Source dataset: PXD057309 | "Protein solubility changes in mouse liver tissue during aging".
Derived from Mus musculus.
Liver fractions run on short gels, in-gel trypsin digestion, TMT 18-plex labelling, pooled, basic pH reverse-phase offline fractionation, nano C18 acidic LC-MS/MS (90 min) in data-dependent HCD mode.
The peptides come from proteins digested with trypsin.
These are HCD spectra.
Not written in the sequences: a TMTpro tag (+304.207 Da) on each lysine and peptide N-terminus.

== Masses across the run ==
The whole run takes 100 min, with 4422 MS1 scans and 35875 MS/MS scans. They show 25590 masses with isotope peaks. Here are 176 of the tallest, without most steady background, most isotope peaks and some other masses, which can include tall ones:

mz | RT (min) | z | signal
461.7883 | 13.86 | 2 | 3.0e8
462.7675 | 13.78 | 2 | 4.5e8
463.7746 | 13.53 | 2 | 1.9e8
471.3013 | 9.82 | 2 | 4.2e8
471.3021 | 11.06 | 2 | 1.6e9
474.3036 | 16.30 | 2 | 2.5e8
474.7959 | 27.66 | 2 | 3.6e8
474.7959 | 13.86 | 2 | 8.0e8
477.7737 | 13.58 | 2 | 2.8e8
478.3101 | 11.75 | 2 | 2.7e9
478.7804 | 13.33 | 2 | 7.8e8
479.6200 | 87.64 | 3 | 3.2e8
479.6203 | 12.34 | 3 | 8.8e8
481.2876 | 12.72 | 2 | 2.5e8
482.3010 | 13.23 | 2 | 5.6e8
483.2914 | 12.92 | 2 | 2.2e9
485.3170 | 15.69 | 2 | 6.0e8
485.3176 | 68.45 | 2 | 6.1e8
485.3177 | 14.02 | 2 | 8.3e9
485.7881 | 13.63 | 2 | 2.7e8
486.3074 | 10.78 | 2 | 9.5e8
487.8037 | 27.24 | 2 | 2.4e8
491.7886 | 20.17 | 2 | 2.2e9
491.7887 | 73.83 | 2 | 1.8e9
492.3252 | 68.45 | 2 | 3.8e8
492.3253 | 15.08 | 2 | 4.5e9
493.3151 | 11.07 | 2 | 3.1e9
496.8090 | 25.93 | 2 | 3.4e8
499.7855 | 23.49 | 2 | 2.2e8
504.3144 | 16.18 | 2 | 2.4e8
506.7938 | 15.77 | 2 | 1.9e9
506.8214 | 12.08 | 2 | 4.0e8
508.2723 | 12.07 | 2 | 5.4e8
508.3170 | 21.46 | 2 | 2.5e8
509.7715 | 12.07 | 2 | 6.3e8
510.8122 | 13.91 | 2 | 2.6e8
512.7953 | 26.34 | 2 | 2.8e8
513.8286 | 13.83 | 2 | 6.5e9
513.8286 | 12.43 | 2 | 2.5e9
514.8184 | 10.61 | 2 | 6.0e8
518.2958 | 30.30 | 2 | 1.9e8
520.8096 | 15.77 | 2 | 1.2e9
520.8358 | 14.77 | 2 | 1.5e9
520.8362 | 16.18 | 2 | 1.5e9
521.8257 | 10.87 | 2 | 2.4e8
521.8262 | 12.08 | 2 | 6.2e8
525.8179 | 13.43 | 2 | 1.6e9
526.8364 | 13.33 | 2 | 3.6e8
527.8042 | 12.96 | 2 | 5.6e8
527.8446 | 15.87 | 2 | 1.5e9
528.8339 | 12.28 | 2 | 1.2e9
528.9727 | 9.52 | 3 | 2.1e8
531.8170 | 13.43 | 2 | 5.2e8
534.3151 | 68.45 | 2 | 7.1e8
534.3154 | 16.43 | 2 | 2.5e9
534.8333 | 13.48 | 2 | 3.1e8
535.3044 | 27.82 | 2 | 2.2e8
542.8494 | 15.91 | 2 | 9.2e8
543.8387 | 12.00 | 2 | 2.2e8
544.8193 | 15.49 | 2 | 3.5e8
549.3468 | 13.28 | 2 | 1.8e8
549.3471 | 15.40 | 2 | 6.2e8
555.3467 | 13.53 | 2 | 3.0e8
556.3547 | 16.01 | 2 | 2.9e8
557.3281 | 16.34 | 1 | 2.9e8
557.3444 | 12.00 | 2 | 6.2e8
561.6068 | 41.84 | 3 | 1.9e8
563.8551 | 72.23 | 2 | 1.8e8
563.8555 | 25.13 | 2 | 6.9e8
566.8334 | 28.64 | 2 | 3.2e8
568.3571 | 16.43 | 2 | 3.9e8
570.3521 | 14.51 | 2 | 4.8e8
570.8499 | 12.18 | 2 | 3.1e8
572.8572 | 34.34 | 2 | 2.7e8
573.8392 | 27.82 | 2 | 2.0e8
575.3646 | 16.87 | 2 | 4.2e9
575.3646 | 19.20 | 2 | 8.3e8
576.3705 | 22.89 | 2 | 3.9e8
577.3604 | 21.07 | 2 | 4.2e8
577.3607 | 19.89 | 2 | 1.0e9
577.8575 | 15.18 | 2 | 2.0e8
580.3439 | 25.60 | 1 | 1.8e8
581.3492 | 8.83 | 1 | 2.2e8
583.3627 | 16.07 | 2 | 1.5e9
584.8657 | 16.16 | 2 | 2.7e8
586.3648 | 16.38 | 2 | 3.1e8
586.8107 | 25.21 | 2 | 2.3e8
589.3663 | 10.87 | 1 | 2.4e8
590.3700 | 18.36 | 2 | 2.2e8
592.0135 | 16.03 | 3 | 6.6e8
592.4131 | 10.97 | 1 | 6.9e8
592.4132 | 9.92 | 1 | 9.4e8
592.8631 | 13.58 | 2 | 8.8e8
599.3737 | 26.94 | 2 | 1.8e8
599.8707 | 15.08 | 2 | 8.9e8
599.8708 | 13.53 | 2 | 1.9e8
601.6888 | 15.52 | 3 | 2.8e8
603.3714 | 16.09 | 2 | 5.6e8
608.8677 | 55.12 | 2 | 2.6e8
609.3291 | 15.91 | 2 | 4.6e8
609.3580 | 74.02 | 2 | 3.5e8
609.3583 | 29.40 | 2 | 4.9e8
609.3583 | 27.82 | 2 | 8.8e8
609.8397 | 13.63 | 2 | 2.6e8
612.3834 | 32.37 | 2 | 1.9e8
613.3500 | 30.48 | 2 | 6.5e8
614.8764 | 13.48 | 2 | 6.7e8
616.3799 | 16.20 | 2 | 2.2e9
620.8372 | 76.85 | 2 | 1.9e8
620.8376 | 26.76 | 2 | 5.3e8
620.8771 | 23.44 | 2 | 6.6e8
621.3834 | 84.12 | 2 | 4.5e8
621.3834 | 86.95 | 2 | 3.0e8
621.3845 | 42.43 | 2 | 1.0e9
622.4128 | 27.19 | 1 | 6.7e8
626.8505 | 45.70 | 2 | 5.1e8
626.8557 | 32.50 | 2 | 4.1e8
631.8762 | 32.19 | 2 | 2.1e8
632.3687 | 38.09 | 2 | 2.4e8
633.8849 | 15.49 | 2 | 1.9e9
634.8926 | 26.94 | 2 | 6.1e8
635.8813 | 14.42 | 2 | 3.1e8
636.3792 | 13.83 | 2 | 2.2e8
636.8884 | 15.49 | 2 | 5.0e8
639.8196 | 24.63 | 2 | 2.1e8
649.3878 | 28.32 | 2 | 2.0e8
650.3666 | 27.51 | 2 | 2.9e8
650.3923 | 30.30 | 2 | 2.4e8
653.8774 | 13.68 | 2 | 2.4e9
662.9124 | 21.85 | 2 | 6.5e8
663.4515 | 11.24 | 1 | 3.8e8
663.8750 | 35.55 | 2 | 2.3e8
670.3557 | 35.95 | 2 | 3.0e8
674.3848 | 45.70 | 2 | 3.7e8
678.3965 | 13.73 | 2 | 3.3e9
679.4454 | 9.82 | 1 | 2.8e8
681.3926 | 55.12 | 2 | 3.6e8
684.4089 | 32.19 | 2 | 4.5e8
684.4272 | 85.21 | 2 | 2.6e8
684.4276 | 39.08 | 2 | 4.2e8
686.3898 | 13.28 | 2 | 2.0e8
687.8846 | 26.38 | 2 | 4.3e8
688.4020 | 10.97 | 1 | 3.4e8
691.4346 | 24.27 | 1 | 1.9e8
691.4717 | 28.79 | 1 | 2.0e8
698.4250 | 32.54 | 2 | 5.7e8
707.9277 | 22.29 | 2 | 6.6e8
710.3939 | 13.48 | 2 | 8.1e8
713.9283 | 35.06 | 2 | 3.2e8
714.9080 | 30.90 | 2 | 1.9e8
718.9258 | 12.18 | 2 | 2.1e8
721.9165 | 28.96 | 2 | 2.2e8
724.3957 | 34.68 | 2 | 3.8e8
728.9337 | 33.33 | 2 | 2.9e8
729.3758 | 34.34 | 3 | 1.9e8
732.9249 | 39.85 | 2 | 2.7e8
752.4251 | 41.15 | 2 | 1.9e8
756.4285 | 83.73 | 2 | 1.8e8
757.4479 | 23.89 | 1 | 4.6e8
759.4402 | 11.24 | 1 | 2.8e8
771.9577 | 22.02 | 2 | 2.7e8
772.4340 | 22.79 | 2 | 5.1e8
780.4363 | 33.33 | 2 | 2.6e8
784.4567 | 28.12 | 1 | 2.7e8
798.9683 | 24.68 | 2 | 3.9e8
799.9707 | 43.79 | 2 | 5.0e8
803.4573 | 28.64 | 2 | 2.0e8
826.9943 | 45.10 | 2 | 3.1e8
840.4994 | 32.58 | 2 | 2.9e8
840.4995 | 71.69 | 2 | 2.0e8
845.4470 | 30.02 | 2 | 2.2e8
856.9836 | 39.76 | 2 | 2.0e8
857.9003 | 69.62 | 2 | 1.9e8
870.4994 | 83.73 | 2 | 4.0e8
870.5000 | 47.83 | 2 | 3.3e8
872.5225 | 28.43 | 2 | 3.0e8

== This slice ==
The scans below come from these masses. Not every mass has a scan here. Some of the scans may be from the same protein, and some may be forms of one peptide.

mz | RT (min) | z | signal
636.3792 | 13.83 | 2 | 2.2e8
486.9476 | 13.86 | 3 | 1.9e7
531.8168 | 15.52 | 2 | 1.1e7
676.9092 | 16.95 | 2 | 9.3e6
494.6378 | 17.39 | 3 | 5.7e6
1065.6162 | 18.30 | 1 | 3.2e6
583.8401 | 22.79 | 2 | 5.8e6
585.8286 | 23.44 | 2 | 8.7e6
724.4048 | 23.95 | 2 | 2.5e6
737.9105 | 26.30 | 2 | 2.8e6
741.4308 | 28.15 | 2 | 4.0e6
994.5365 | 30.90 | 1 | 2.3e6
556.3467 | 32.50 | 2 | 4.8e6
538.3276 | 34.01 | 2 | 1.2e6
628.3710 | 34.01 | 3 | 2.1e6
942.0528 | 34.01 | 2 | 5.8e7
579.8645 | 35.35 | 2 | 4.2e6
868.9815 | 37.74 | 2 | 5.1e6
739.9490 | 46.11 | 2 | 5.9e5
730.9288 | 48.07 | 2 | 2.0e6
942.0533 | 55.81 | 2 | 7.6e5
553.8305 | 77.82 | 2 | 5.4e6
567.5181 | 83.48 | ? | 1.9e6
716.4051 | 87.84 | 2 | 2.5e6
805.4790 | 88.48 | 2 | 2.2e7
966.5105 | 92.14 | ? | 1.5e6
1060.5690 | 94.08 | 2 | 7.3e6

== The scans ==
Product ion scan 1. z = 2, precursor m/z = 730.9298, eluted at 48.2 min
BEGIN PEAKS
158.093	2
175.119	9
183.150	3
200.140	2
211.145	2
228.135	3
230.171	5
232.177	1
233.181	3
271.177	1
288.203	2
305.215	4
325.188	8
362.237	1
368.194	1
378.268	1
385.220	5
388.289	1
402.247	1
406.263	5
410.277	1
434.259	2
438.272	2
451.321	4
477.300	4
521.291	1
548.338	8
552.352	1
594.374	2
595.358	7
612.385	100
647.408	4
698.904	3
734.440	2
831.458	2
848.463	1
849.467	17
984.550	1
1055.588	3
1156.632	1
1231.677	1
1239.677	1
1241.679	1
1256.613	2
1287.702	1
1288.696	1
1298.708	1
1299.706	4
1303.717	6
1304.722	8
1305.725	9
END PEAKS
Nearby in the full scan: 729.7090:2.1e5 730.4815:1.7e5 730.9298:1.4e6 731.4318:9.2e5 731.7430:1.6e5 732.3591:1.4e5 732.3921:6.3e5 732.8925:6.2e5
Identified fragments: y1+ +R (175.12), y2+ +L (288.20), y3+ +N (402.25), y5+ +PI (612.39), y9+ (984.55), y10+ +A (1055.59), b1+ +T (406.26), b2+ +A (477.30), b3+ +A (548.34), b4+ +V (647.41), b5+ +S (734.44), b6+ +D (849.47), y1-NH3+ (158.09), y2-NH3+ (271.18), y3-NH3+ (385.22), y5-NH3+ (595.36), b6-H2O+ (831.46), a1+ (378.27), int. PI-CO (183.15), int. IN-CO (200.14), int. PI (211.15), int. IN (228.14), int. PIN (325.19), int. PINL (438.27), cleaved tag (305.22)
Candidates: {"TAAVSDPINLR": "almost certain, 99%"}
From: Protein DOP1B (Dop1b, Q3UHQ6)

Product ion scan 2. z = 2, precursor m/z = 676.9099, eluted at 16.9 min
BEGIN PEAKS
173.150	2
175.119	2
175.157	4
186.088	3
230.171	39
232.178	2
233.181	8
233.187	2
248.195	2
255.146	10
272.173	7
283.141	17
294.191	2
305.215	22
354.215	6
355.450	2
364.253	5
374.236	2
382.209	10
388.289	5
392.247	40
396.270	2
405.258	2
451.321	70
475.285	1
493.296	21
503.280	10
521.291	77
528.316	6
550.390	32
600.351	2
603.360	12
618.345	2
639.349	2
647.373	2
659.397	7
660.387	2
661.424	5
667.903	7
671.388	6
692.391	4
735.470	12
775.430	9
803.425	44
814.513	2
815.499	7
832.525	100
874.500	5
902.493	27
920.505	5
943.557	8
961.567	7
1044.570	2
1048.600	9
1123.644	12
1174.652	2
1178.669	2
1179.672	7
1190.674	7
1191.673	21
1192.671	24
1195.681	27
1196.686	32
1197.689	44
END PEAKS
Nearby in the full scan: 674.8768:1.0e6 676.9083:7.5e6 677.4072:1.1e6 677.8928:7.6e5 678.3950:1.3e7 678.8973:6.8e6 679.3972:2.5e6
Identified fragments: y1+ +K (451.32), y2+ +V (550.39), y4+ +GQ (735.47), y5+ +P (832.53), y6+ +E (961.57), b1+ +S (392.25), b2+ +E (521.29), b3+ +P (618.35), b5+ +GQ (803.43), b6+ +V (902.49), y3-NH3+ (661.42), y5-NH3+ (815.50), y6-H2O+ (943.56), b2-H2O+ (503.28), a1+ (364.25), a2+ (493.30), a5+ (775.43), a6+ (874.50), precursor-H2O++ (667.90), int. GQ (186.09), int. PGQ (283.14), int. PGQV (382.21), cleaved tag (305.22)
Candidates: {"SEPGQVK": "almost certain, 99%"}
From: Aldo-keto reductase family 1 member A1 (Akr1a1, Q9JII6)

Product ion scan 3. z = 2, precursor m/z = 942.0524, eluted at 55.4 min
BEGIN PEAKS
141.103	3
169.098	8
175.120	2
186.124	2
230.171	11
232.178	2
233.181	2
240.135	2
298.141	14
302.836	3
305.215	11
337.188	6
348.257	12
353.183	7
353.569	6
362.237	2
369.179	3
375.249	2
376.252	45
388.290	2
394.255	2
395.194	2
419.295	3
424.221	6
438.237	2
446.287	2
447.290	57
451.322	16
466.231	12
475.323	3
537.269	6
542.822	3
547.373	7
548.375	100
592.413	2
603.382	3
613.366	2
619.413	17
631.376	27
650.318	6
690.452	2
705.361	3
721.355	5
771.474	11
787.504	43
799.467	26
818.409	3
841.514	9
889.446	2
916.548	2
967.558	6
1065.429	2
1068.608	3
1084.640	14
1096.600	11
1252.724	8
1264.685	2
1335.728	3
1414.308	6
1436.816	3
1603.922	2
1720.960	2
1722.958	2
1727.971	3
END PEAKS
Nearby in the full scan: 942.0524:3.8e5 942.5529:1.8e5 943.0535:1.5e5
Identified fragments: y1+ +K (451.32), y2+ +P (548.38), y3+ +A (619.41), y4+ +A (690.45), y5+ +P (787.50), y6+ +E (916.55), y8+ +PA (1084.64), y8++ (542.82), y10+ +PA (1252.72), y12+ +PS (1436.82), b1+ +A (376.25), b2+ +A (447.29), b4+ +PS (631.38), b6+ +PA (799.47), b8+ +PA (967.56), b9+ +E (1096.60), b11+ +PA (1264.69), b12+ +A (1335.73), b4-H2O+ (613.37), a1+ (348.26), a2+ (419.30), a4+ (603.38), a6+ (771.47), a9+ (1068.61), int. AP-CO (141.10), int. AP (169.10), int. APA (240.14), int. PAE (298.14), int. PAPA (337.19), int. APSP (353.18), int. APAE (369.18), int. PAEP (395.19), int. PAPAE (466.23), int. PAEPAA (537.27), cleaved tag (305.22)
Candidates: {"AAPSPAPAEPAAPK": "almost certain, 99%"}
From: BAG family molecular chaperone regulator 3 (Bag3, Q9JLV1)

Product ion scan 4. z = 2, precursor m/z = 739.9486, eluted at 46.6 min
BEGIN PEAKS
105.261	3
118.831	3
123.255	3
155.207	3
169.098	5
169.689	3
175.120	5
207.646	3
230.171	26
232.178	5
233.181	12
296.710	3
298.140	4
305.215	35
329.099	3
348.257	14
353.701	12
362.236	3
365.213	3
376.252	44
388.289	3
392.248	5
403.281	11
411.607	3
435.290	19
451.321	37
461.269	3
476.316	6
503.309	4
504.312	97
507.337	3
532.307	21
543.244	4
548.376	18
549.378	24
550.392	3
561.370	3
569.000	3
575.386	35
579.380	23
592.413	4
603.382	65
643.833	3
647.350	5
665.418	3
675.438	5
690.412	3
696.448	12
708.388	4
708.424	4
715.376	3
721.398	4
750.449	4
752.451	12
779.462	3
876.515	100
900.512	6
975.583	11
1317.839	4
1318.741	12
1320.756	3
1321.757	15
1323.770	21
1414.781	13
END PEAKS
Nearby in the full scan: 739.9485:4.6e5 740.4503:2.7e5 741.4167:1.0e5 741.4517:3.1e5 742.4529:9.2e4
Identified fragments: y1+ +K (451.32), y2+ +Q (579.38), y3+ +E (708.42), y4+ +A (779.46), y5+ +P (876.52), y6+ +V (975.58), b1+ +A (376.25), b2+ +Q (504.31), b3+ +V (603.38), b6+ +PAE (900.51), y2-H2O+ (561.37), y3-H2O+ (690.41), a1+ (348.26), a2+ (476.32), a3+ (575.39), int. PA (169.10), int. PAE (298.14), cleaved tag (305.22)
Candidates: {"AQVPAEQK": "almost certain, 99%"}
From: Sulfite oxidase, mitochondrial (Suox, Q8R086)

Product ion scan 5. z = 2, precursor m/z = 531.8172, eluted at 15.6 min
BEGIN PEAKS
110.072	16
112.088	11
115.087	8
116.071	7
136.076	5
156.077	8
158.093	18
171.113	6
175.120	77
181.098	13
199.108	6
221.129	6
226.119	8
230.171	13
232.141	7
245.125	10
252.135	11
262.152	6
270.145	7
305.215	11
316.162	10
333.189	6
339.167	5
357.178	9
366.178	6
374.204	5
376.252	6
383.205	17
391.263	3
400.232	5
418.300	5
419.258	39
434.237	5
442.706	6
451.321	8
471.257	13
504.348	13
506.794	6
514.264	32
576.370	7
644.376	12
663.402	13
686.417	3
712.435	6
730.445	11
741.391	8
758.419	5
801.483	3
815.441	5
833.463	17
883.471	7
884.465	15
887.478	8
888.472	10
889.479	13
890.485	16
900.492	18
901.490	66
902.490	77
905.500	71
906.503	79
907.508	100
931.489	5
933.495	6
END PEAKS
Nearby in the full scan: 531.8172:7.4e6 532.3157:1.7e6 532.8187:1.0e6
Identified fragments: y1+ +R (175.12), y2+ +S (262.15), y3+ +A (333.19), y4+ +T (434.24), y6+ +LP (644.38), b1+ +N (419.26), b4+ +LPT (730.45), b5+ +A (801.48), y1-NH3+ (158.09), y2-NH3+ (245.13), y3-NH3+ (316.16), y5-NH3+ (514.26), b4-H2O+ (712.44), a1+ (391.26), a2+ (504.35), int. PTA-H2O (252.14), int. PTA (270.15), int. PTAS (357.18), immonium R-NH3 (112.09), cleaved tag (305.22)
Candidates: {"NLPTASR": "almost certain, 98%"}
From: RAD50-interacting protein 1 (Rint1, Q8BZ36)

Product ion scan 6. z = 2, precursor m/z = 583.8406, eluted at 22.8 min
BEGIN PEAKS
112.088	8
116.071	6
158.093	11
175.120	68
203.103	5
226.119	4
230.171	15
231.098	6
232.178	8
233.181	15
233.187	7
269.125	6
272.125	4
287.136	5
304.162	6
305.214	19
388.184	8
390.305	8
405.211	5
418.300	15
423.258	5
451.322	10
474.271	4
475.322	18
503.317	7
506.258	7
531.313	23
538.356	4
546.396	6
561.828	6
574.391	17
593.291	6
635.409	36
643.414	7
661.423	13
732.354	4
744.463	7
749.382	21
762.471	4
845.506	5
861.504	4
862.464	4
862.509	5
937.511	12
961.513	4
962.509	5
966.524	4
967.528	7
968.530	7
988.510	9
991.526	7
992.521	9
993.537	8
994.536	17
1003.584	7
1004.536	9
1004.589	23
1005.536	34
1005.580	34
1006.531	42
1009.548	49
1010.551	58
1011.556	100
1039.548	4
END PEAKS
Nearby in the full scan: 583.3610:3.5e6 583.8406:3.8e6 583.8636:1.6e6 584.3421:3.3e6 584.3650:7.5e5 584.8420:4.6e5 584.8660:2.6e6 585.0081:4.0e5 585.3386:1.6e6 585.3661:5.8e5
Identified fragments: y1+ +R (175.12), y2+ +E (304.16), y3+ +T (405.21), y4+ +T (506.26), y5+ +S (593.29), y7+ +GV (749.38), b1+ +L (418.30), b2+ +G (475.32), b3+ +V (574.39), b4+ +S (661.42), b5+ +T (762.47), y1-NH3+ (158.09), y2-NH3+ (287.14), y3-NH3+ (388.18), y7-NH3+ (732.35), b4-H2O+ (643.41), b5-H2O+ (744.46), b6-H2O+ (845.51), a1+ (390.31), a3+ (546.40), immonium R-NH3 (112.09), cleaved tag (305.21)
Candidates: {"LGVSTTER": "almost certain, 99%"}
From: Methionine--tRNA ligase, mitochondrial (Mars2, Q499X9)

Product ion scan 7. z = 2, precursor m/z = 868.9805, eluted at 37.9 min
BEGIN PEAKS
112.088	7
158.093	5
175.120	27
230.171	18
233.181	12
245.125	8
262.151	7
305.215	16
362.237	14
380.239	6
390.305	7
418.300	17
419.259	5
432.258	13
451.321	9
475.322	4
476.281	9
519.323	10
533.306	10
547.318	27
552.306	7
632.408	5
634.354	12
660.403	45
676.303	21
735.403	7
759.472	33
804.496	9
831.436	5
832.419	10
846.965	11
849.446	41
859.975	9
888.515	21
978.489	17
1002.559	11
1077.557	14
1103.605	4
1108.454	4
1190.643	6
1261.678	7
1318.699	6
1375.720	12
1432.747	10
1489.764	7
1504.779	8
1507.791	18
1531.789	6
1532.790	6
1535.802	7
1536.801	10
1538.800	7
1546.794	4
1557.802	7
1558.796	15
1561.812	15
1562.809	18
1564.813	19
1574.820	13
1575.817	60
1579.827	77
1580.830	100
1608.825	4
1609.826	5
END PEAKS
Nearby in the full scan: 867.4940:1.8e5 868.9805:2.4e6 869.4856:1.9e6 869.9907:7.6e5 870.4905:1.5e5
Identified fragments: y1+ +R (175.12), y2+ +S (262.15), y4+ +GL (432.26), y5+ +T (533.31), y6+ +T (634.35), y7+ +T (735.40), y8+ +N (849.45), y9+ +E (978.49), y10+ +V (1077.56), y11+ +L (1190.64), y12+ +A (1261.68), y13+ +G (1318.70), y14+ +G (1375.72), b1+ +G (362.24), b2+ +G (419.26), b3+ +G (476.28), b4+ +A (547.32), b5+ +L (660.40), b6+ +V (759.47), b7+ +E (888.52), b8+ +N (1002.56), b9+ +T (1103.61), y1-NH3+ (158.09), y2-NH3+ (245.13), y8-H2O+ (831.44), y8-NH3+ (832.42), a4+ (519.32), a5+ (632.41), precursor-H2O++ (859.98), immonium R-NH3 (112.09), cleaved tag (305.22)
Candidates: {"GGGALVENTTTGLSR": "almost certain, 99%"}
From: N-acetyltaurine hydrolase (Pter, Q60866)

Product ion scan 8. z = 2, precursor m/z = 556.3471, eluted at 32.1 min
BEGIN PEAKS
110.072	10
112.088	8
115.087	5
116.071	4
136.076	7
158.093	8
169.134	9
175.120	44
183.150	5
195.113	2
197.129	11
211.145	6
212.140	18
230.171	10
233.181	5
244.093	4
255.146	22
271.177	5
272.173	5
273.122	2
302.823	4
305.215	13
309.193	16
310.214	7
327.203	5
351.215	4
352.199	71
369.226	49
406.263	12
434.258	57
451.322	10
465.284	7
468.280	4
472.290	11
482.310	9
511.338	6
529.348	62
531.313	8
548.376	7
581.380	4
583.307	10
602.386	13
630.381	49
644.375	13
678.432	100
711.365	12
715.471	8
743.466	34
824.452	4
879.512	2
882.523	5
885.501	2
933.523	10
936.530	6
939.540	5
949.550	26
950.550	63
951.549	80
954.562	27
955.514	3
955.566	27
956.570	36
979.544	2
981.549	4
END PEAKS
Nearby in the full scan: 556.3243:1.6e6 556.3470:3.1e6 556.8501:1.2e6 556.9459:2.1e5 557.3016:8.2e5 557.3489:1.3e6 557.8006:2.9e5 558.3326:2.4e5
Identified fragments: y1+ +R (175.12), y2+ +P (272.17), y3+ +P (369.23), y4+ +L (482.31), y5+ +V (581.38), y6+ +P (678.43), b1+ +E (434.26), b2+ +P (531.31), b3+ +V (630.38), b4+ +L (743.47), y1-NH3+ (158.09), y2-NH3+ (255.15), y3-H2O+ (351.22), y3-NH3+ (352.20), y4-NH3+ (465.28), a1+ (406.26), a3+ (602.39), a4+ (715.47), int. PV-CO (169.13), int. LP-CO (183.15), int. PP (195.11), int. PV (197.13), int. LP (211.15), int. PVL (310.21), immonium R-NH3 (112.09), cleaved tag (305.22)
Candidates: {"EPVLPPR": "almost certain, 99%"}
From: NADH dehydrogenase [ubiquinone] 1 beta subcomplex subunit 6 (Ndufb6, Q3UIU2)

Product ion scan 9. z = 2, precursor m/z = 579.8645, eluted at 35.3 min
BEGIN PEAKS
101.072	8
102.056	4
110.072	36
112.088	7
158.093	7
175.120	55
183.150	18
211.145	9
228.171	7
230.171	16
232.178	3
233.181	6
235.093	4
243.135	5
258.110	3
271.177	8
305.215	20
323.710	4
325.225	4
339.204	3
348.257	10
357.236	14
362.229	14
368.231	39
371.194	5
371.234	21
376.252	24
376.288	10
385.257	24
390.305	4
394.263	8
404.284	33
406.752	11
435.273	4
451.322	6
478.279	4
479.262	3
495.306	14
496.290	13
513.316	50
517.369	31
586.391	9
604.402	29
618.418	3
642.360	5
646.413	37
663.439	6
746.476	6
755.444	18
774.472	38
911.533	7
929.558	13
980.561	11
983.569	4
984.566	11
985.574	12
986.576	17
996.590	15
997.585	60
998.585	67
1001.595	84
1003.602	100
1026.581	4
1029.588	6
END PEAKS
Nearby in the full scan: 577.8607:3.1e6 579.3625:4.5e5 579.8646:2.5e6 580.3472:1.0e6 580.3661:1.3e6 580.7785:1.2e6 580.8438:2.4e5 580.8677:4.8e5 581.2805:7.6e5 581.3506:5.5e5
Identified fragments: y1+ +R (175.12), y3+ +PI (385.26), y4+ +Q (513.32), y5+ +E (642.36), y6+ +I (755.44), b1+ +V (404.28), b2+ +I (517.37), b3+ +E (646.41), b4+ +Q (774.47), y1-NH3+ (158.09), y2-NH3+ (271.18), y3-NH3+ (368.23), y4-H2O+ (495.31), y4-NH3+ (496.29), a1+ (376.29), a3+ (618.42), a4+ (746.48), int. QPI (339.20), int. IEQ (371.19), immonium Q (101.07), immonium E (102.06), immonium R-NH3 (112.09), cleaved tag (305.22)
Candidates: {"VIEQPIR": "almost certain, 99%"}
From: Symplekin (Sympk, Q3TA76)

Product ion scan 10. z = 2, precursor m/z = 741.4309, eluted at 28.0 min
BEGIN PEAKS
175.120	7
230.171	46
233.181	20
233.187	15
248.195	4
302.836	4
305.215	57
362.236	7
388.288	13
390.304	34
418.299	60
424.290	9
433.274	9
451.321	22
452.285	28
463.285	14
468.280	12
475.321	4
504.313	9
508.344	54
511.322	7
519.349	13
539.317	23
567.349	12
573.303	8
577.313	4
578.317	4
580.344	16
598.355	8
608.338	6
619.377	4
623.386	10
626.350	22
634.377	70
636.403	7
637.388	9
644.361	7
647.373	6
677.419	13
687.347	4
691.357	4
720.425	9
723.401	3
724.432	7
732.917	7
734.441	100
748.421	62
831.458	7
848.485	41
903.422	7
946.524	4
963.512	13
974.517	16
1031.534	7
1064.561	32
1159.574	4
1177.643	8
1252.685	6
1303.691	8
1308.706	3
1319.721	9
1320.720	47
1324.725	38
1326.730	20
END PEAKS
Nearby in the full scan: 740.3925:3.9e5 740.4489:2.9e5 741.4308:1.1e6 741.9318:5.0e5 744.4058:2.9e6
Identified fragments: y1+ +K (451.32), y2+ +G (508.34), y3+ +E (637.39), y4+ +P (734.44), y5+ +N (848.49), y6+ +D (963.51), y7+ +T (1064.56), b1+ +I (418.30), b2+ +T (519.35), b3+ +D (634.38), b4+ +N (748.42), b6+ +PE (974.52), b7+ +G (1031.53), y3-H2O+ (619.38), y5-NH3+ (831.46), a1+ (390.30), a4+ (720.43), a6+ (946.52), precursor-NH3++ (732.92), cleaved tag (305.22)
Candidates: {"ITDNPEGK": "almost certain, 99%"}
From: FYN-binding protein 1 (Fyb1, O35601)

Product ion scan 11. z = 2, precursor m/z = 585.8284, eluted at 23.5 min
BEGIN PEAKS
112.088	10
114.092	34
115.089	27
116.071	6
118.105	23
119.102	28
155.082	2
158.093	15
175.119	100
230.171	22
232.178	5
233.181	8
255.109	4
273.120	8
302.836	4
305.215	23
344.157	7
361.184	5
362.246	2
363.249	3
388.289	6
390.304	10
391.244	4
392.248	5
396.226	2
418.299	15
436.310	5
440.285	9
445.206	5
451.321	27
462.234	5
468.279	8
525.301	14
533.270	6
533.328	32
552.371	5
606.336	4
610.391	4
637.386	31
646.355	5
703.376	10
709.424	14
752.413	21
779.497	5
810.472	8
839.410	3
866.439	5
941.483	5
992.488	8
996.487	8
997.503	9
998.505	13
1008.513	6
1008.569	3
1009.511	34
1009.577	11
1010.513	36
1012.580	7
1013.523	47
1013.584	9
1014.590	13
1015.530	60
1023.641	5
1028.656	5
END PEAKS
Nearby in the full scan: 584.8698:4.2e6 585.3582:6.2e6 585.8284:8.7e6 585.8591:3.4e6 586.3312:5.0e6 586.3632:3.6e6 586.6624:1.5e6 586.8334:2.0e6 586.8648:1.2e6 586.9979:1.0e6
Identified fragments: y1+ +R (175.12), y3+ +AD (361.18), y4+ +T (462.23), y5+ +A (533.27), y6+ +L (646.36), y7+ +G (703.38), b1+ +Y (468.28), b2+ +G (525.30), b4+ +LA (709.42), b5+ +T (810.47), y1-NH3+ (158.09), y2-NH3+ (273.12), y3-NH3+ (344.16), y4-NH3+ (445.21), a1+ (440.29), a3+ (610.39), immonium R-NH3 (112.09), cleaved tag (305.22)
Candidates: {"YGLATADR": "almost certain, 99%"}
From: Protein DOP1B (Dop1b, Q3UHQ6)

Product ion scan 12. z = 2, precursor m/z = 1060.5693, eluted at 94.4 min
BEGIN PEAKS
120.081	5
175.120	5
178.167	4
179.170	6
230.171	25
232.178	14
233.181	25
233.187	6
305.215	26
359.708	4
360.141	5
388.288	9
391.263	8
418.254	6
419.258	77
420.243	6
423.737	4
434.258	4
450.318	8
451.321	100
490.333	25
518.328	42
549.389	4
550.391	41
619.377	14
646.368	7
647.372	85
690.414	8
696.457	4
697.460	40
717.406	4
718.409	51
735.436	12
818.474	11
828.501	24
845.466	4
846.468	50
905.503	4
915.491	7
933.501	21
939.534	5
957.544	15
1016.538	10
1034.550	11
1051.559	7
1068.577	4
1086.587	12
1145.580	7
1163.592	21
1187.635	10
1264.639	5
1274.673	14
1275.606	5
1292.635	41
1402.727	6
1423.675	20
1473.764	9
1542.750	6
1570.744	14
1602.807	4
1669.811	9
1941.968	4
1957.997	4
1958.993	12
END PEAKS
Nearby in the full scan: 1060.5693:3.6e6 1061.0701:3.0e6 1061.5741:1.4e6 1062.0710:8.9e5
Identified fragments: y1+ +K (451.32), y2+ +V (550.39), y3+ +F (697.46), y4+ +M (828.50), y5+ +E (957.54), y6+ +E (1086.59), y7+ +T (1187.64), y8+ +S (1274.67), y9+ +Q (1402.73), y10+ +A (1473.76), y11+ +E (1602.81), b1+ +N (419.26), b2+ +V (518.33), b3+ +E (647.37), b4+ +A (718.41), b5+ +Q (846.47), b6+ +S (933.50), b7+ +T (1034.55), b8+ +E (1163.59), b9+ +E (1292.64), b10+ +M (1423.68), b11+ +F (1570.74), b12+ +V (1669.81), y5-H2O+ (939.53), y6-H2O+ (1068.58), b6-H2O+ (915.49), b7-H2O+ (1016.54), b8-H2O+ (1145.58), b9-NH3+ (1275.61), a1+ (391.26), a2+ (490.33), a3+ (619.38), a4+ (690.41), a5+ (818.47), a6+ (905.50), a9+ (1264.64), a11+ (1542.75), precursor-H2O++ (1051.56), int. TEE (360.14), immonium F (120.08), cleaved tag (305.22)
Candidates: {"NVEAQSTEEMFVK": "almost certain, 99%"}
From: Leukocyte surface antigen CD47 (Cd47, Q61735)

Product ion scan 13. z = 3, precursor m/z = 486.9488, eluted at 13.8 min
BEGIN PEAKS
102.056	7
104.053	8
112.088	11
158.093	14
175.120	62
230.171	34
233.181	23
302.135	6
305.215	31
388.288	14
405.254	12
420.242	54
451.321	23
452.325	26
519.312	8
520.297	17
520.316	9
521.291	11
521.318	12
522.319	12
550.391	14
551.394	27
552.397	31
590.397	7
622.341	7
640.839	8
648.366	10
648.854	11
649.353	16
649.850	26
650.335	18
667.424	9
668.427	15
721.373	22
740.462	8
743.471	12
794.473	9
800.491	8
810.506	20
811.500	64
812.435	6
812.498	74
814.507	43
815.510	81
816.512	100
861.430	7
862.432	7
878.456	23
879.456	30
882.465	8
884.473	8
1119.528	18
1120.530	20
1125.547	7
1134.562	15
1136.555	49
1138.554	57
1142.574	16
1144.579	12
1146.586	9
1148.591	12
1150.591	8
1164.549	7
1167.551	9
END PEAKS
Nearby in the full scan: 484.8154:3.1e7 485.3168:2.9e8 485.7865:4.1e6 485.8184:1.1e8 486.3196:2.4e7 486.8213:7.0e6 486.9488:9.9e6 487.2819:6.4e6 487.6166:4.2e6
Identified fragments: y1+ +R (175.12), y4++ +AMK (405.25), y6++ +TE (520.30), b1+ +D (420.24), b2+ +T (521.29), b3+ +E (650.34), b4+ +A (721.37), y1-NH3+ (158.09), y2-NH3+ (590.40), a3+ (622.34), immonium E (102.06), immonium M (104.05), immonium R-NH3 (112.09), cleaved tag (305.22)
Candidates: {"DTEAMKR": "almost certain, 98%"}
From: Vinculin (Vcl, Q64727)

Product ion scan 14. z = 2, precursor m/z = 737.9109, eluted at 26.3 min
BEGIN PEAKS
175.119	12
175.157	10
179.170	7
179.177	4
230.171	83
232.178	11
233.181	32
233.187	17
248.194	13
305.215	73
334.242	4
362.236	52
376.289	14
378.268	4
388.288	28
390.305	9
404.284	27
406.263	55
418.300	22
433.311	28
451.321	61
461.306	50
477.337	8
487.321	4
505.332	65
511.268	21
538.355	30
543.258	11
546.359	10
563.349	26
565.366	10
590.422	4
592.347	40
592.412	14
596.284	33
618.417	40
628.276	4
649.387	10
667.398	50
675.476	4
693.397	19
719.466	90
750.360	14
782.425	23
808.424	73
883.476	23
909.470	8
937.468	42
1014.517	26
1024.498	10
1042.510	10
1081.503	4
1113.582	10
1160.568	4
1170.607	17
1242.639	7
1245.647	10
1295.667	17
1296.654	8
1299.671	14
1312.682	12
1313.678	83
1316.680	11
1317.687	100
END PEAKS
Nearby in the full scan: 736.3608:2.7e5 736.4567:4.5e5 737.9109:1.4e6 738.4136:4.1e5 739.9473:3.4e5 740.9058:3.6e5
Identified fragments: y1+ +K (451.32), y2+ +S (538.36), y3+ +E (667.40), y4+ +D (782.43), y5+ +T (883.48), y6+ +M (1014.52), y7+ +V (1113.58), b1+ +G (362.24), b2+ +V (461.31), b3+ +M (592.35), b4+ +T (693.40), b5+ +D (808.42), b6+ +E (937.47), b7+ +S (1024.50), y3-H2O+ (649.39), a1+ (334.24), a2+ (433.31), a6+ (909.47), cleaved tag (305.22)
Candidates: {"GVMTDESK": "almost certain, 99%"}
From: Dedicator of cytokinesis protein 2 (Dock2, Q8C3J5)

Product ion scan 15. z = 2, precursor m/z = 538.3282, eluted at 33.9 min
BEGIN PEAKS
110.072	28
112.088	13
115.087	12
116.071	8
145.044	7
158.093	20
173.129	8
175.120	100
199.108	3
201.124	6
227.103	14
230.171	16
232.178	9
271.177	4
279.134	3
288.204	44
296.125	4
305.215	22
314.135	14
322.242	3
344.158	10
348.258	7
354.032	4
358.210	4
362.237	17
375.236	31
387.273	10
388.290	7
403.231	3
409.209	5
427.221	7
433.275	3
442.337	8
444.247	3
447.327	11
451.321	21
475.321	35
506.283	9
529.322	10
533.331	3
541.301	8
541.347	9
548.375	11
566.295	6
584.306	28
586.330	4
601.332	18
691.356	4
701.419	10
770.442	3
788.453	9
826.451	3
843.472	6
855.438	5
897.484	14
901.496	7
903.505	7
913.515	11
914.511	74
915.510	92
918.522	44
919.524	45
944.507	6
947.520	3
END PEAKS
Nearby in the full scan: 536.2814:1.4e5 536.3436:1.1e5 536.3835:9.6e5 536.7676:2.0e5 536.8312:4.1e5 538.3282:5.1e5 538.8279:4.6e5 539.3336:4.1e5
Identified fragments: y1+ +R (175.12), y2+ +L (288.20), y3+ +S (375.24), y5+ +PE (601.33), b1+ +G (362.24), b2+ +I (475.32), b4+ +PE (701.42), b5+ +S (788.45), y1-NH3+ (158.09), y2-NH3+ (271.18), y3-NH3+ (358.21), y5-NH3+ (584.31), b5-H2O+ (770.44), a2+ (447.33), precursor-H2O++ (529.32), int. PES-H2O (296.13), int. PES (314.14), int. IPES (427.22), immonium R-NH3 (112.09), cleaved tag (305.22)
Candidates: {"GIPESLR": "highly likely, 95%"}
From: TBC1 domain family member 8 (Tbc1d8, Q9Z1A9) (or a close relative)

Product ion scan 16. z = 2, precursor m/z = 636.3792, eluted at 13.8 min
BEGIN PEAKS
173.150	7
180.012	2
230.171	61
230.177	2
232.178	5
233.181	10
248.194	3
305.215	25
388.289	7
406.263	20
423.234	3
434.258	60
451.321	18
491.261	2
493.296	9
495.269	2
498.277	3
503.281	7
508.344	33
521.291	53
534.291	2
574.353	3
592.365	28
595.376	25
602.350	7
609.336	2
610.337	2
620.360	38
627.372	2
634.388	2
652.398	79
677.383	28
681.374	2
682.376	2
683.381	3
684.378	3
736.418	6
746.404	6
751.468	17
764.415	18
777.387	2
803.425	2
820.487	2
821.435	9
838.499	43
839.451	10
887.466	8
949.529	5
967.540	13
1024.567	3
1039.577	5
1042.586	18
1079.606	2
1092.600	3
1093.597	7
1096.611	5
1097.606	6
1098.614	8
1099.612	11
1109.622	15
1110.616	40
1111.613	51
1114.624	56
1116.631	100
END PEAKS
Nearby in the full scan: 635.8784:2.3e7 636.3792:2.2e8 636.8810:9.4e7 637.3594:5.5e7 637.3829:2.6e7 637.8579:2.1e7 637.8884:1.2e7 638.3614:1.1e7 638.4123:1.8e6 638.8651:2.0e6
Identified fragments: y1+ +K (451.32), y2+ +G (508.34), y3+ +S (595.38), y4+ +G (652.40), y5+ +V (751.47), y6+ +S (838.50), b1+ +E (434.26), b2+ +S (521.29), b3+ +V (620.36), b4+ +G (677.38), b5+ +S (764.42), b6+ +G (821.44), y4-H2O+ (634.39), y6-H2O+ (820.49), b2-H2O+ (503.28), b3-H2O+ (602.35), b5-H2O+ (746.40), b6-H2O+ (803.43), a1+ (406.26), a2+ (493.30), a3+ (592.37), a5+ (736.42), precursor-H2O++ (627.37), cleaved tag (305.22)
Candidates: {"ESVGSGK": "almost certain, 99%"}
From: Aldo-keto reductase family 1 member A1 (Akr1a1, Q9JII6)

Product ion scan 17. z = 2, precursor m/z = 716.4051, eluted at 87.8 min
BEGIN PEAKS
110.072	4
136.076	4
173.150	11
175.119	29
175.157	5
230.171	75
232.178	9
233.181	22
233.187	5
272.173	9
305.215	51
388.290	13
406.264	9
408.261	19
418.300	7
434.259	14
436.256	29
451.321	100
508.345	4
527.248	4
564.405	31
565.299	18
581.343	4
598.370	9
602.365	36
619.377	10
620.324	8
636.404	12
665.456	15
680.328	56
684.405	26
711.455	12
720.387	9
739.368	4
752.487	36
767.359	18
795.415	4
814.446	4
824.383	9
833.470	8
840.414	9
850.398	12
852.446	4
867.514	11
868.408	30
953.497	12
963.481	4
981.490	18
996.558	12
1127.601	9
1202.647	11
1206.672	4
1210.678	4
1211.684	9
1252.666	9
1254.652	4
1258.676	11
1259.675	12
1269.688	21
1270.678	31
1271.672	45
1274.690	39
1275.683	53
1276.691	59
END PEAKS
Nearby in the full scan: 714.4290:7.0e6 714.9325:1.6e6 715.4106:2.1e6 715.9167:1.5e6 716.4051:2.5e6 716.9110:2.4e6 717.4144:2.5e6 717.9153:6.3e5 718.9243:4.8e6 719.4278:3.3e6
Identified fragments: y1+ +K (451.32), y2+ +L (564.41), y3+ +T (665.46), y4+ +S (752.49), y5+ +D (867.51), y5++ (434.26), y6+ +E (996.56), b1+ +M (436.26), b2+ +E (565.30), b3+ +D (680.33), b4+ +S (767.36), b5+ +T (868.41), b6+ +L (981.49), b5-H2O+ (850.40), b6-H2O+ (963.48), a1+ (408.26), a4+ (739.37), a5+ (840.41), a6+ (953.50), cleaved tag (305.22)
Candidates: {"MEDSTLK": "almost certain, 99%"}
From: Sulfotransferase 1 family member D1 (Sult1d1, Q3UZZ6)

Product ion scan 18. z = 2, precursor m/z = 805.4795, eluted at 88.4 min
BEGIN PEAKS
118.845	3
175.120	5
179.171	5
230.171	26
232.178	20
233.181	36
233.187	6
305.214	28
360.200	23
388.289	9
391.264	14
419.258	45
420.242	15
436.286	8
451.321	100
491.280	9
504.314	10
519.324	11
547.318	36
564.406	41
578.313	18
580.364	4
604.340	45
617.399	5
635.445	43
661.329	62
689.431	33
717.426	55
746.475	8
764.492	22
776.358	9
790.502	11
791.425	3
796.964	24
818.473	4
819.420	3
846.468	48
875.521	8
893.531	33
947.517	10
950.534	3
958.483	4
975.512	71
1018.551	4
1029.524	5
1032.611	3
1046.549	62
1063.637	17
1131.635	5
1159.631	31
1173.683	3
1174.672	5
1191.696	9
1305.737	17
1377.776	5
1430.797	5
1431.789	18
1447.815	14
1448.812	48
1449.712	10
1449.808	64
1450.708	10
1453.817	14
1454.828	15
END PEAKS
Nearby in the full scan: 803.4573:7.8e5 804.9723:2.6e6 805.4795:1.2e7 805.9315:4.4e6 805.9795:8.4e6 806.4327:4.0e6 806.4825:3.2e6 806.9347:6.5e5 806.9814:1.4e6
Identified fragments: y1+ +K (451.32), y2+ +L (564.41), y3+ +A (635.45), y4+ +E (764.49), y5+ +E (893.53), y7+ +GI (1063.64), y8+ +Q (1191.70), b1+ +N (419.26), b2+ +Q (547.32), b3+ +G (604.34), b4+ +I (717.43), b5+ +E (846.47), b6+ +E (975.51), b7+ +A (1046.55), b8+ +L (1159.63), y4-H2O+ (746.48), y5-H2O+ (875.52), y8-H2O+ (1173.68), y8-NH3+ (1174.67), b6-NH3+ (958.48), b7-NH3+ (1029.52), a1+ (391.26), a2+ (519.32), a4+ (689.43), a5+ (818.47), a6+ (947.52), a7+ (1018.55), a8+ (1131.64), precursor-NH3++ (796.96), cleaved tag (305.21)
Candidates: {"NQGIEEALK": "almost certain, 99%"}
From: Vinculin (Vcl, Q64727)

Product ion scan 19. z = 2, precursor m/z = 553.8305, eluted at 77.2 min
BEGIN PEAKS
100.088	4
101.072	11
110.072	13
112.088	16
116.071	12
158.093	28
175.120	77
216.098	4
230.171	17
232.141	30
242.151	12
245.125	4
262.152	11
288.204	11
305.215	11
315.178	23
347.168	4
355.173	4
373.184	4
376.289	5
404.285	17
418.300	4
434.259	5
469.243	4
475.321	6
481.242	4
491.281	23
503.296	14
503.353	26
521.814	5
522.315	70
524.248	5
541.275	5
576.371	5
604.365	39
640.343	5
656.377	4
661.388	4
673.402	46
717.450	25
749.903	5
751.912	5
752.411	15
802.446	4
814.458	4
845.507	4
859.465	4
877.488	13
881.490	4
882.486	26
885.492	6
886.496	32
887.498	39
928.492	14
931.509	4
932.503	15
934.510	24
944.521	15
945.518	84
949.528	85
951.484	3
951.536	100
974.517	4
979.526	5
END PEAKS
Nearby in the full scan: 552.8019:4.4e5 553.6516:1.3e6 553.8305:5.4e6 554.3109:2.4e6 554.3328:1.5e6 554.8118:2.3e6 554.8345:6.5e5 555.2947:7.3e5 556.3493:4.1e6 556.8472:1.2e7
Identified fragments: y1+ +R (175.12), y2+ +S (262.15), y4+ +LQ (503.30), y6+ +GI (673.40), b1+ +E (434.26), b2+ +G (491.28), b3+ +I (604.37), b4+ +L (717.45), b5+ +Q (845.51), y1-NH3+ (158.09), y2-NH3+ (245.13), y3-NH3+ (373.18), y6-NH3+ (656.38), a3+ (576.37), immonium Q (101.07), immonium R-NH3 (112.09), cleaved tag (305.22)
Candidates: {"EGILQSR": "almost certain, 99%"}
From: Alpha-parvin (Parva, Q9EPC1)

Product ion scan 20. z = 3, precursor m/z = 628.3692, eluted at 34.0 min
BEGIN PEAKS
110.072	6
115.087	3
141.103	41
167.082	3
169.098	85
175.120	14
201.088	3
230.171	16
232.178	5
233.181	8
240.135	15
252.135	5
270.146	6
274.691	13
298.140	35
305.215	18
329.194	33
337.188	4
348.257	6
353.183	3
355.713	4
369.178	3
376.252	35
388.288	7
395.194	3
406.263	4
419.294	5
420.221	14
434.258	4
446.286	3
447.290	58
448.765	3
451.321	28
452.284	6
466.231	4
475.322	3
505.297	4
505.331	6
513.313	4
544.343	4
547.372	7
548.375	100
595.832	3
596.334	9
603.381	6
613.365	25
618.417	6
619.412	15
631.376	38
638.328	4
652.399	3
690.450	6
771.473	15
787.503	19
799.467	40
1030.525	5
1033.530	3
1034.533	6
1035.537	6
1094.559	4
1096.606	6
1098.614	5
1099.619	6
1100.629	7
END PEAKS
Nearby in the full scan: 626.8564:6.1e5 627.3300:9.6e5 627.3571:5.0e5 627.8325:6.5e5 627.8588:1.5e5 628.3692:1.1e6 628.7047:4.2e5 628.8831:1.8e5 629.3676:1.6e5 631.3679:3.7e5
Same neutral mass as scan 3, in a different charge state, but 21 min earlier. Shared peaks include scan 3's b4+, b6+, b9+, y1+, y2+, y3+, y4+ and y5+.
Identified fragments: y1+ +K (451.32), y2+ +P (548.38), y2++ (274.69), y3+ +A (619.41), y4+ +A (690.45), y5+ +P (787.50), b1+ +A (376.25), b2+ +A (447.29), b3+ +P (544.34), b4+ +S (631.38), b6+ +PA (799.47), b9+ +PAE (1096.61), b4-H2O+ (613.37), a1+ (348.26), a2+ (419.29), a4+ (603.38), a6+ (771.47), int. AP-CO (141.10), int. AP (169.10), int. AE (201.09), int. APA (240.14), int. PAE (298.14), int. PAPA (337.19), int. APSP (353.18), int. APAE (369.18), int. PAEP (395.19), int. PAPAE (466.23), cleaved tag (305.22)
Candidates: {"AAPSPAPAEPAAPK": "almost certain, 99%"}
From: BAG family molecular chaperone regulator 3 (Bag3, Q9JLV1)

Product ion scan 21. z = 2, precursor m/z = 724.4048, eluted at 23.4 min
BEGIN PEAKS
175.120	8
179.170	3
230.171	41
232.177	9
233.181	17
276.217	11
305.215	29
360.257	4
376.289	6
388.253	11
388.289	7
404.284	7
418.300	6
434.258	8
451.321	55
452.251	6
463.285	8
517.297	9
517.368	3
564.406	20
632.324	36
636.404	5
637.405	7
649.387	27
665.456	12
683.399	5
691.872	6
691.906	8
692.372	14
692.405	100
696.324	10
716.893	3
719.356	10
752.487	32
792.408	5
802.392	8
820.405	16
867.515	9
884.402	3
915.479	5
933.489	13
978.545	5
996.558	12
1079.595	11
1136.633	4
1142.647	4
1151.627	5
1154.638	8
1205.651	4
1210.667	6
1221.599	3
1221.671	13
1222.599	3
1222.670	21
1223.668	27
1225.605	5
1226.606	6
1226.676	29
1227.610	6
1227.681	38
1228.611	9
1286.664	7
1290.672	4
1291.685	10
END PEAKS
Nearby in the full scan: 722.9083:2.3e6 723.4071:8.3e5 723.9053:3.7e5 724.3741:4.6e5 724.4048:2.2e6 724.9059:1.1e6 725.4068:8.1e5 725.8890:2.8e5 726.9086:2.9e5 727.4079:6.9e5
Relative to scan 17, this peptide measures about 16.00 Da heavier. The peaks in common include scan 17's y1+, y2+, y3+, y4+, y5+, y5++ and y6+. Shifted by that mass: that scan's b1+ to 452.25, b3+ to 696.32, b5+ to 884.40.
Identified fragments: y1+ +K (451.32), y2+ +L (564.41), y3+ +T (665.46), y4+ +S (752.49), y5+ +D (867.52), y5++ (434.26), y6+ +E (996.56), b1+ +M[+15.9949] (452.25), b3+ +ED (696.32), b5+ +ST (884.40), y6-H2O+ (978.55), b2-CH4SO+ (517.30), b3-CH4SO+ (632.32), b4-CH4SO+ (719.36), b5-CH4SO+ (820.41), b6-CH4SO+ (933.49), precursor-CH4SO++ (692.41), cleaved tag (305.22)
Candidates: {"M[+15.9949]EDSTLK": "almost certain, 99%"}
From: Sulfotransferase 1 family member D1 (Sult1d1, Q3UZZ6)

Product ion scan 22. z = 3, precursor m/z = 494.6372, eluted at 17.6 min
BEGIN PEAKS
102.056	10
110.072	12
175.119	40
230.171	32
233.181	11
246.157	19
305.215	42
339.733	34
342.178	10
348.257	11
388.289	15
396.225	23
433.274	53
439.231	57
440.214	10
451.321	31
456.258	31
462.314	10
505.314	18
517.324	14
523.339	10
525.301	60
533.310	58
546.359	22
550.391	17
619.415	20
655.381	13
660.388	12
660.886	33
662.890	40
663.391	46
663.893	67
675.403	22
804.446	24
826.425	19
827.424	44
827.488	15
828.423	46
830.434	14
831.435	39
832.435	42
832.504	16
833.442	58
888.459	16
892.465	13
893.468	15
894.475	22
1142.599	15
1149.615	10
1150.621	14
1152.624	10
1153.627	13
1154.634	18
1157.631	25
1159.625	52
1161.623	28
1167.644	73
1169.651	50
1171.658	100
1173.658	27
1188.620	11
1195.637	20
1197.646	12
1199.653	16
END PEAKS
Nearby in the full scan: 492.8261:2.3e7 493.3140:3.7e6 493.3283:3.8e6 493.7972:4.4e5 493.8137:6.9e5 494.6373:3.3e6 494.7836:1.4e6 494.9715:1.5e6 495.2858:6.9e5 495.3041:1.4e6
Identified fragments: y1+ +K (451.32), y3++ +AR (339.73), b1+ +Q (433.27), b2+ +I (546.36), b3+ +E (675.40), b4+ +E (804.45), immonium E (102.06), cleaved tag (305.22)
Candidates: {"QIEEARK": "about even, 60%"}

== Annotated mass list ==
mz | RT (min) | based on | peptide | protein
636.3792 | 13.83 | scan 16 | ESVGSGK | Akr1a1
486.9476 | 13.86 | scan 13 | DTEAMKR | Vcl
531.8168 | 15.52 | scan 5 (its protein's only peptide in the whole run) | NLPTASR | Rint1 (rests on one peptide)
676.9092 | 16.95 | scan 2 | SEPGQVK | Akr1a1
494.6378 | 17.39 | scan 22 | QIEEARK (uncertain) | -
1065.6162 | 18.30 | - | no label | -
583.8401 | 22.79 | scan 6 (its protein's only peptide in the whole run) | LGVSTTER | Mars2 (rests on one peptide)
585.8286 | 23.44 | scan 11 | YGLATADR | Dop1b
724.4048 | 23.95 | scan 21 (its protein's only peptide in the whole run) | M[+15.9949]EDSTLK | Sult1d1 (rests on one peptide)
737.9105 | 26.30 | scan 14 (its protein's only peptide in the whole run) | GVMTDESK | Dock2 (rests on one peptide)
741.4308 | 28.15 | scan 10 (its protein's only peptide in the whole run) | ITDNPEGK | Fyb1 (rests on one peptide)
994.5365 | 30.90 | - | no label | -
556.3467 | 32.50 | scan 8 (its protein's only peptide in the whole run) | EPVLPPR | Ndufb6 (rests on one peptide)
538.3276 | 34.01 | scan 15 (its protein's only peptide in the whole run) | GIPESLR | Tbc1d8 (or a close relative) (rests on one peptide)
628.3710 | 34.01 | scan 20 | AAPSPAPAEPAAPK | Bag3
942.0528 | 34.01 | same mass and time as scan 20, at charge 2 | AAPSPAPAEPAAPK | Bag3
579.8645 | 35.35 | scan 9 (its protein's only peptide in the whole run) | VIEQPIR | Sympk (rests on one peptide)
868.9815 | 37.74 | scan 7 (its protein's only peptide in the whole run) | GGGALVENTTTGLSR | Pter (rests on one peptide)
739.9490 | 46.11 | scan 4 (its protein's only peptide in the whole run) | AQVPAEQK | Suox (rests on one peptide)
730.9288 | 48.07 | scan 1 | TAAVSDPINLR | Dop1b
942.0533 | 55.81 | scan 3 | AAPSPAPAEPAAPK | Bag3
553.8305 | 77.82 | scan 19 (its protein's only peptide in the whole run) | EGILQSR | Parva (rests on one peptide)
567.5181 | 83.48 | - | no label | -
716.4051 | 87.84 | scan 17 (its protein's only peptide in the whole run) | MEDSTLK | Sult1d1 (rests on one peptide)
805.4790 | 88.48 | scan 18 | NQGIEEALK | Vcl
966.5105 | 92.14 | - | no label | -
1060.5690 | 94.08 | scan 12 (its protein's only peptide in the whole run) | NVEAQSTEEMFVK | Cd47 (rests on one peptide)

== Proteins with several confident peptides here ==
- Scans 1 and 11: 2 peptides of Protein DOP1B (Dop1b, Q3UHQ6). These scans cover residues 1400-1407 and 1603-1613 of its 2295 residues.
- Scans 2 and 16: 2 peptides of Aldo-keto reductase family 1 member A1 (Akr1a1, Q9JII6). These scans cover residues 24-30 and 62-68 of its 325 residues.
- Scans 13 and 18: 2 peptides of Vinculin (Vcl, Q64727). These scans cover residues 220-228 and 262-268 of its 1066 residues.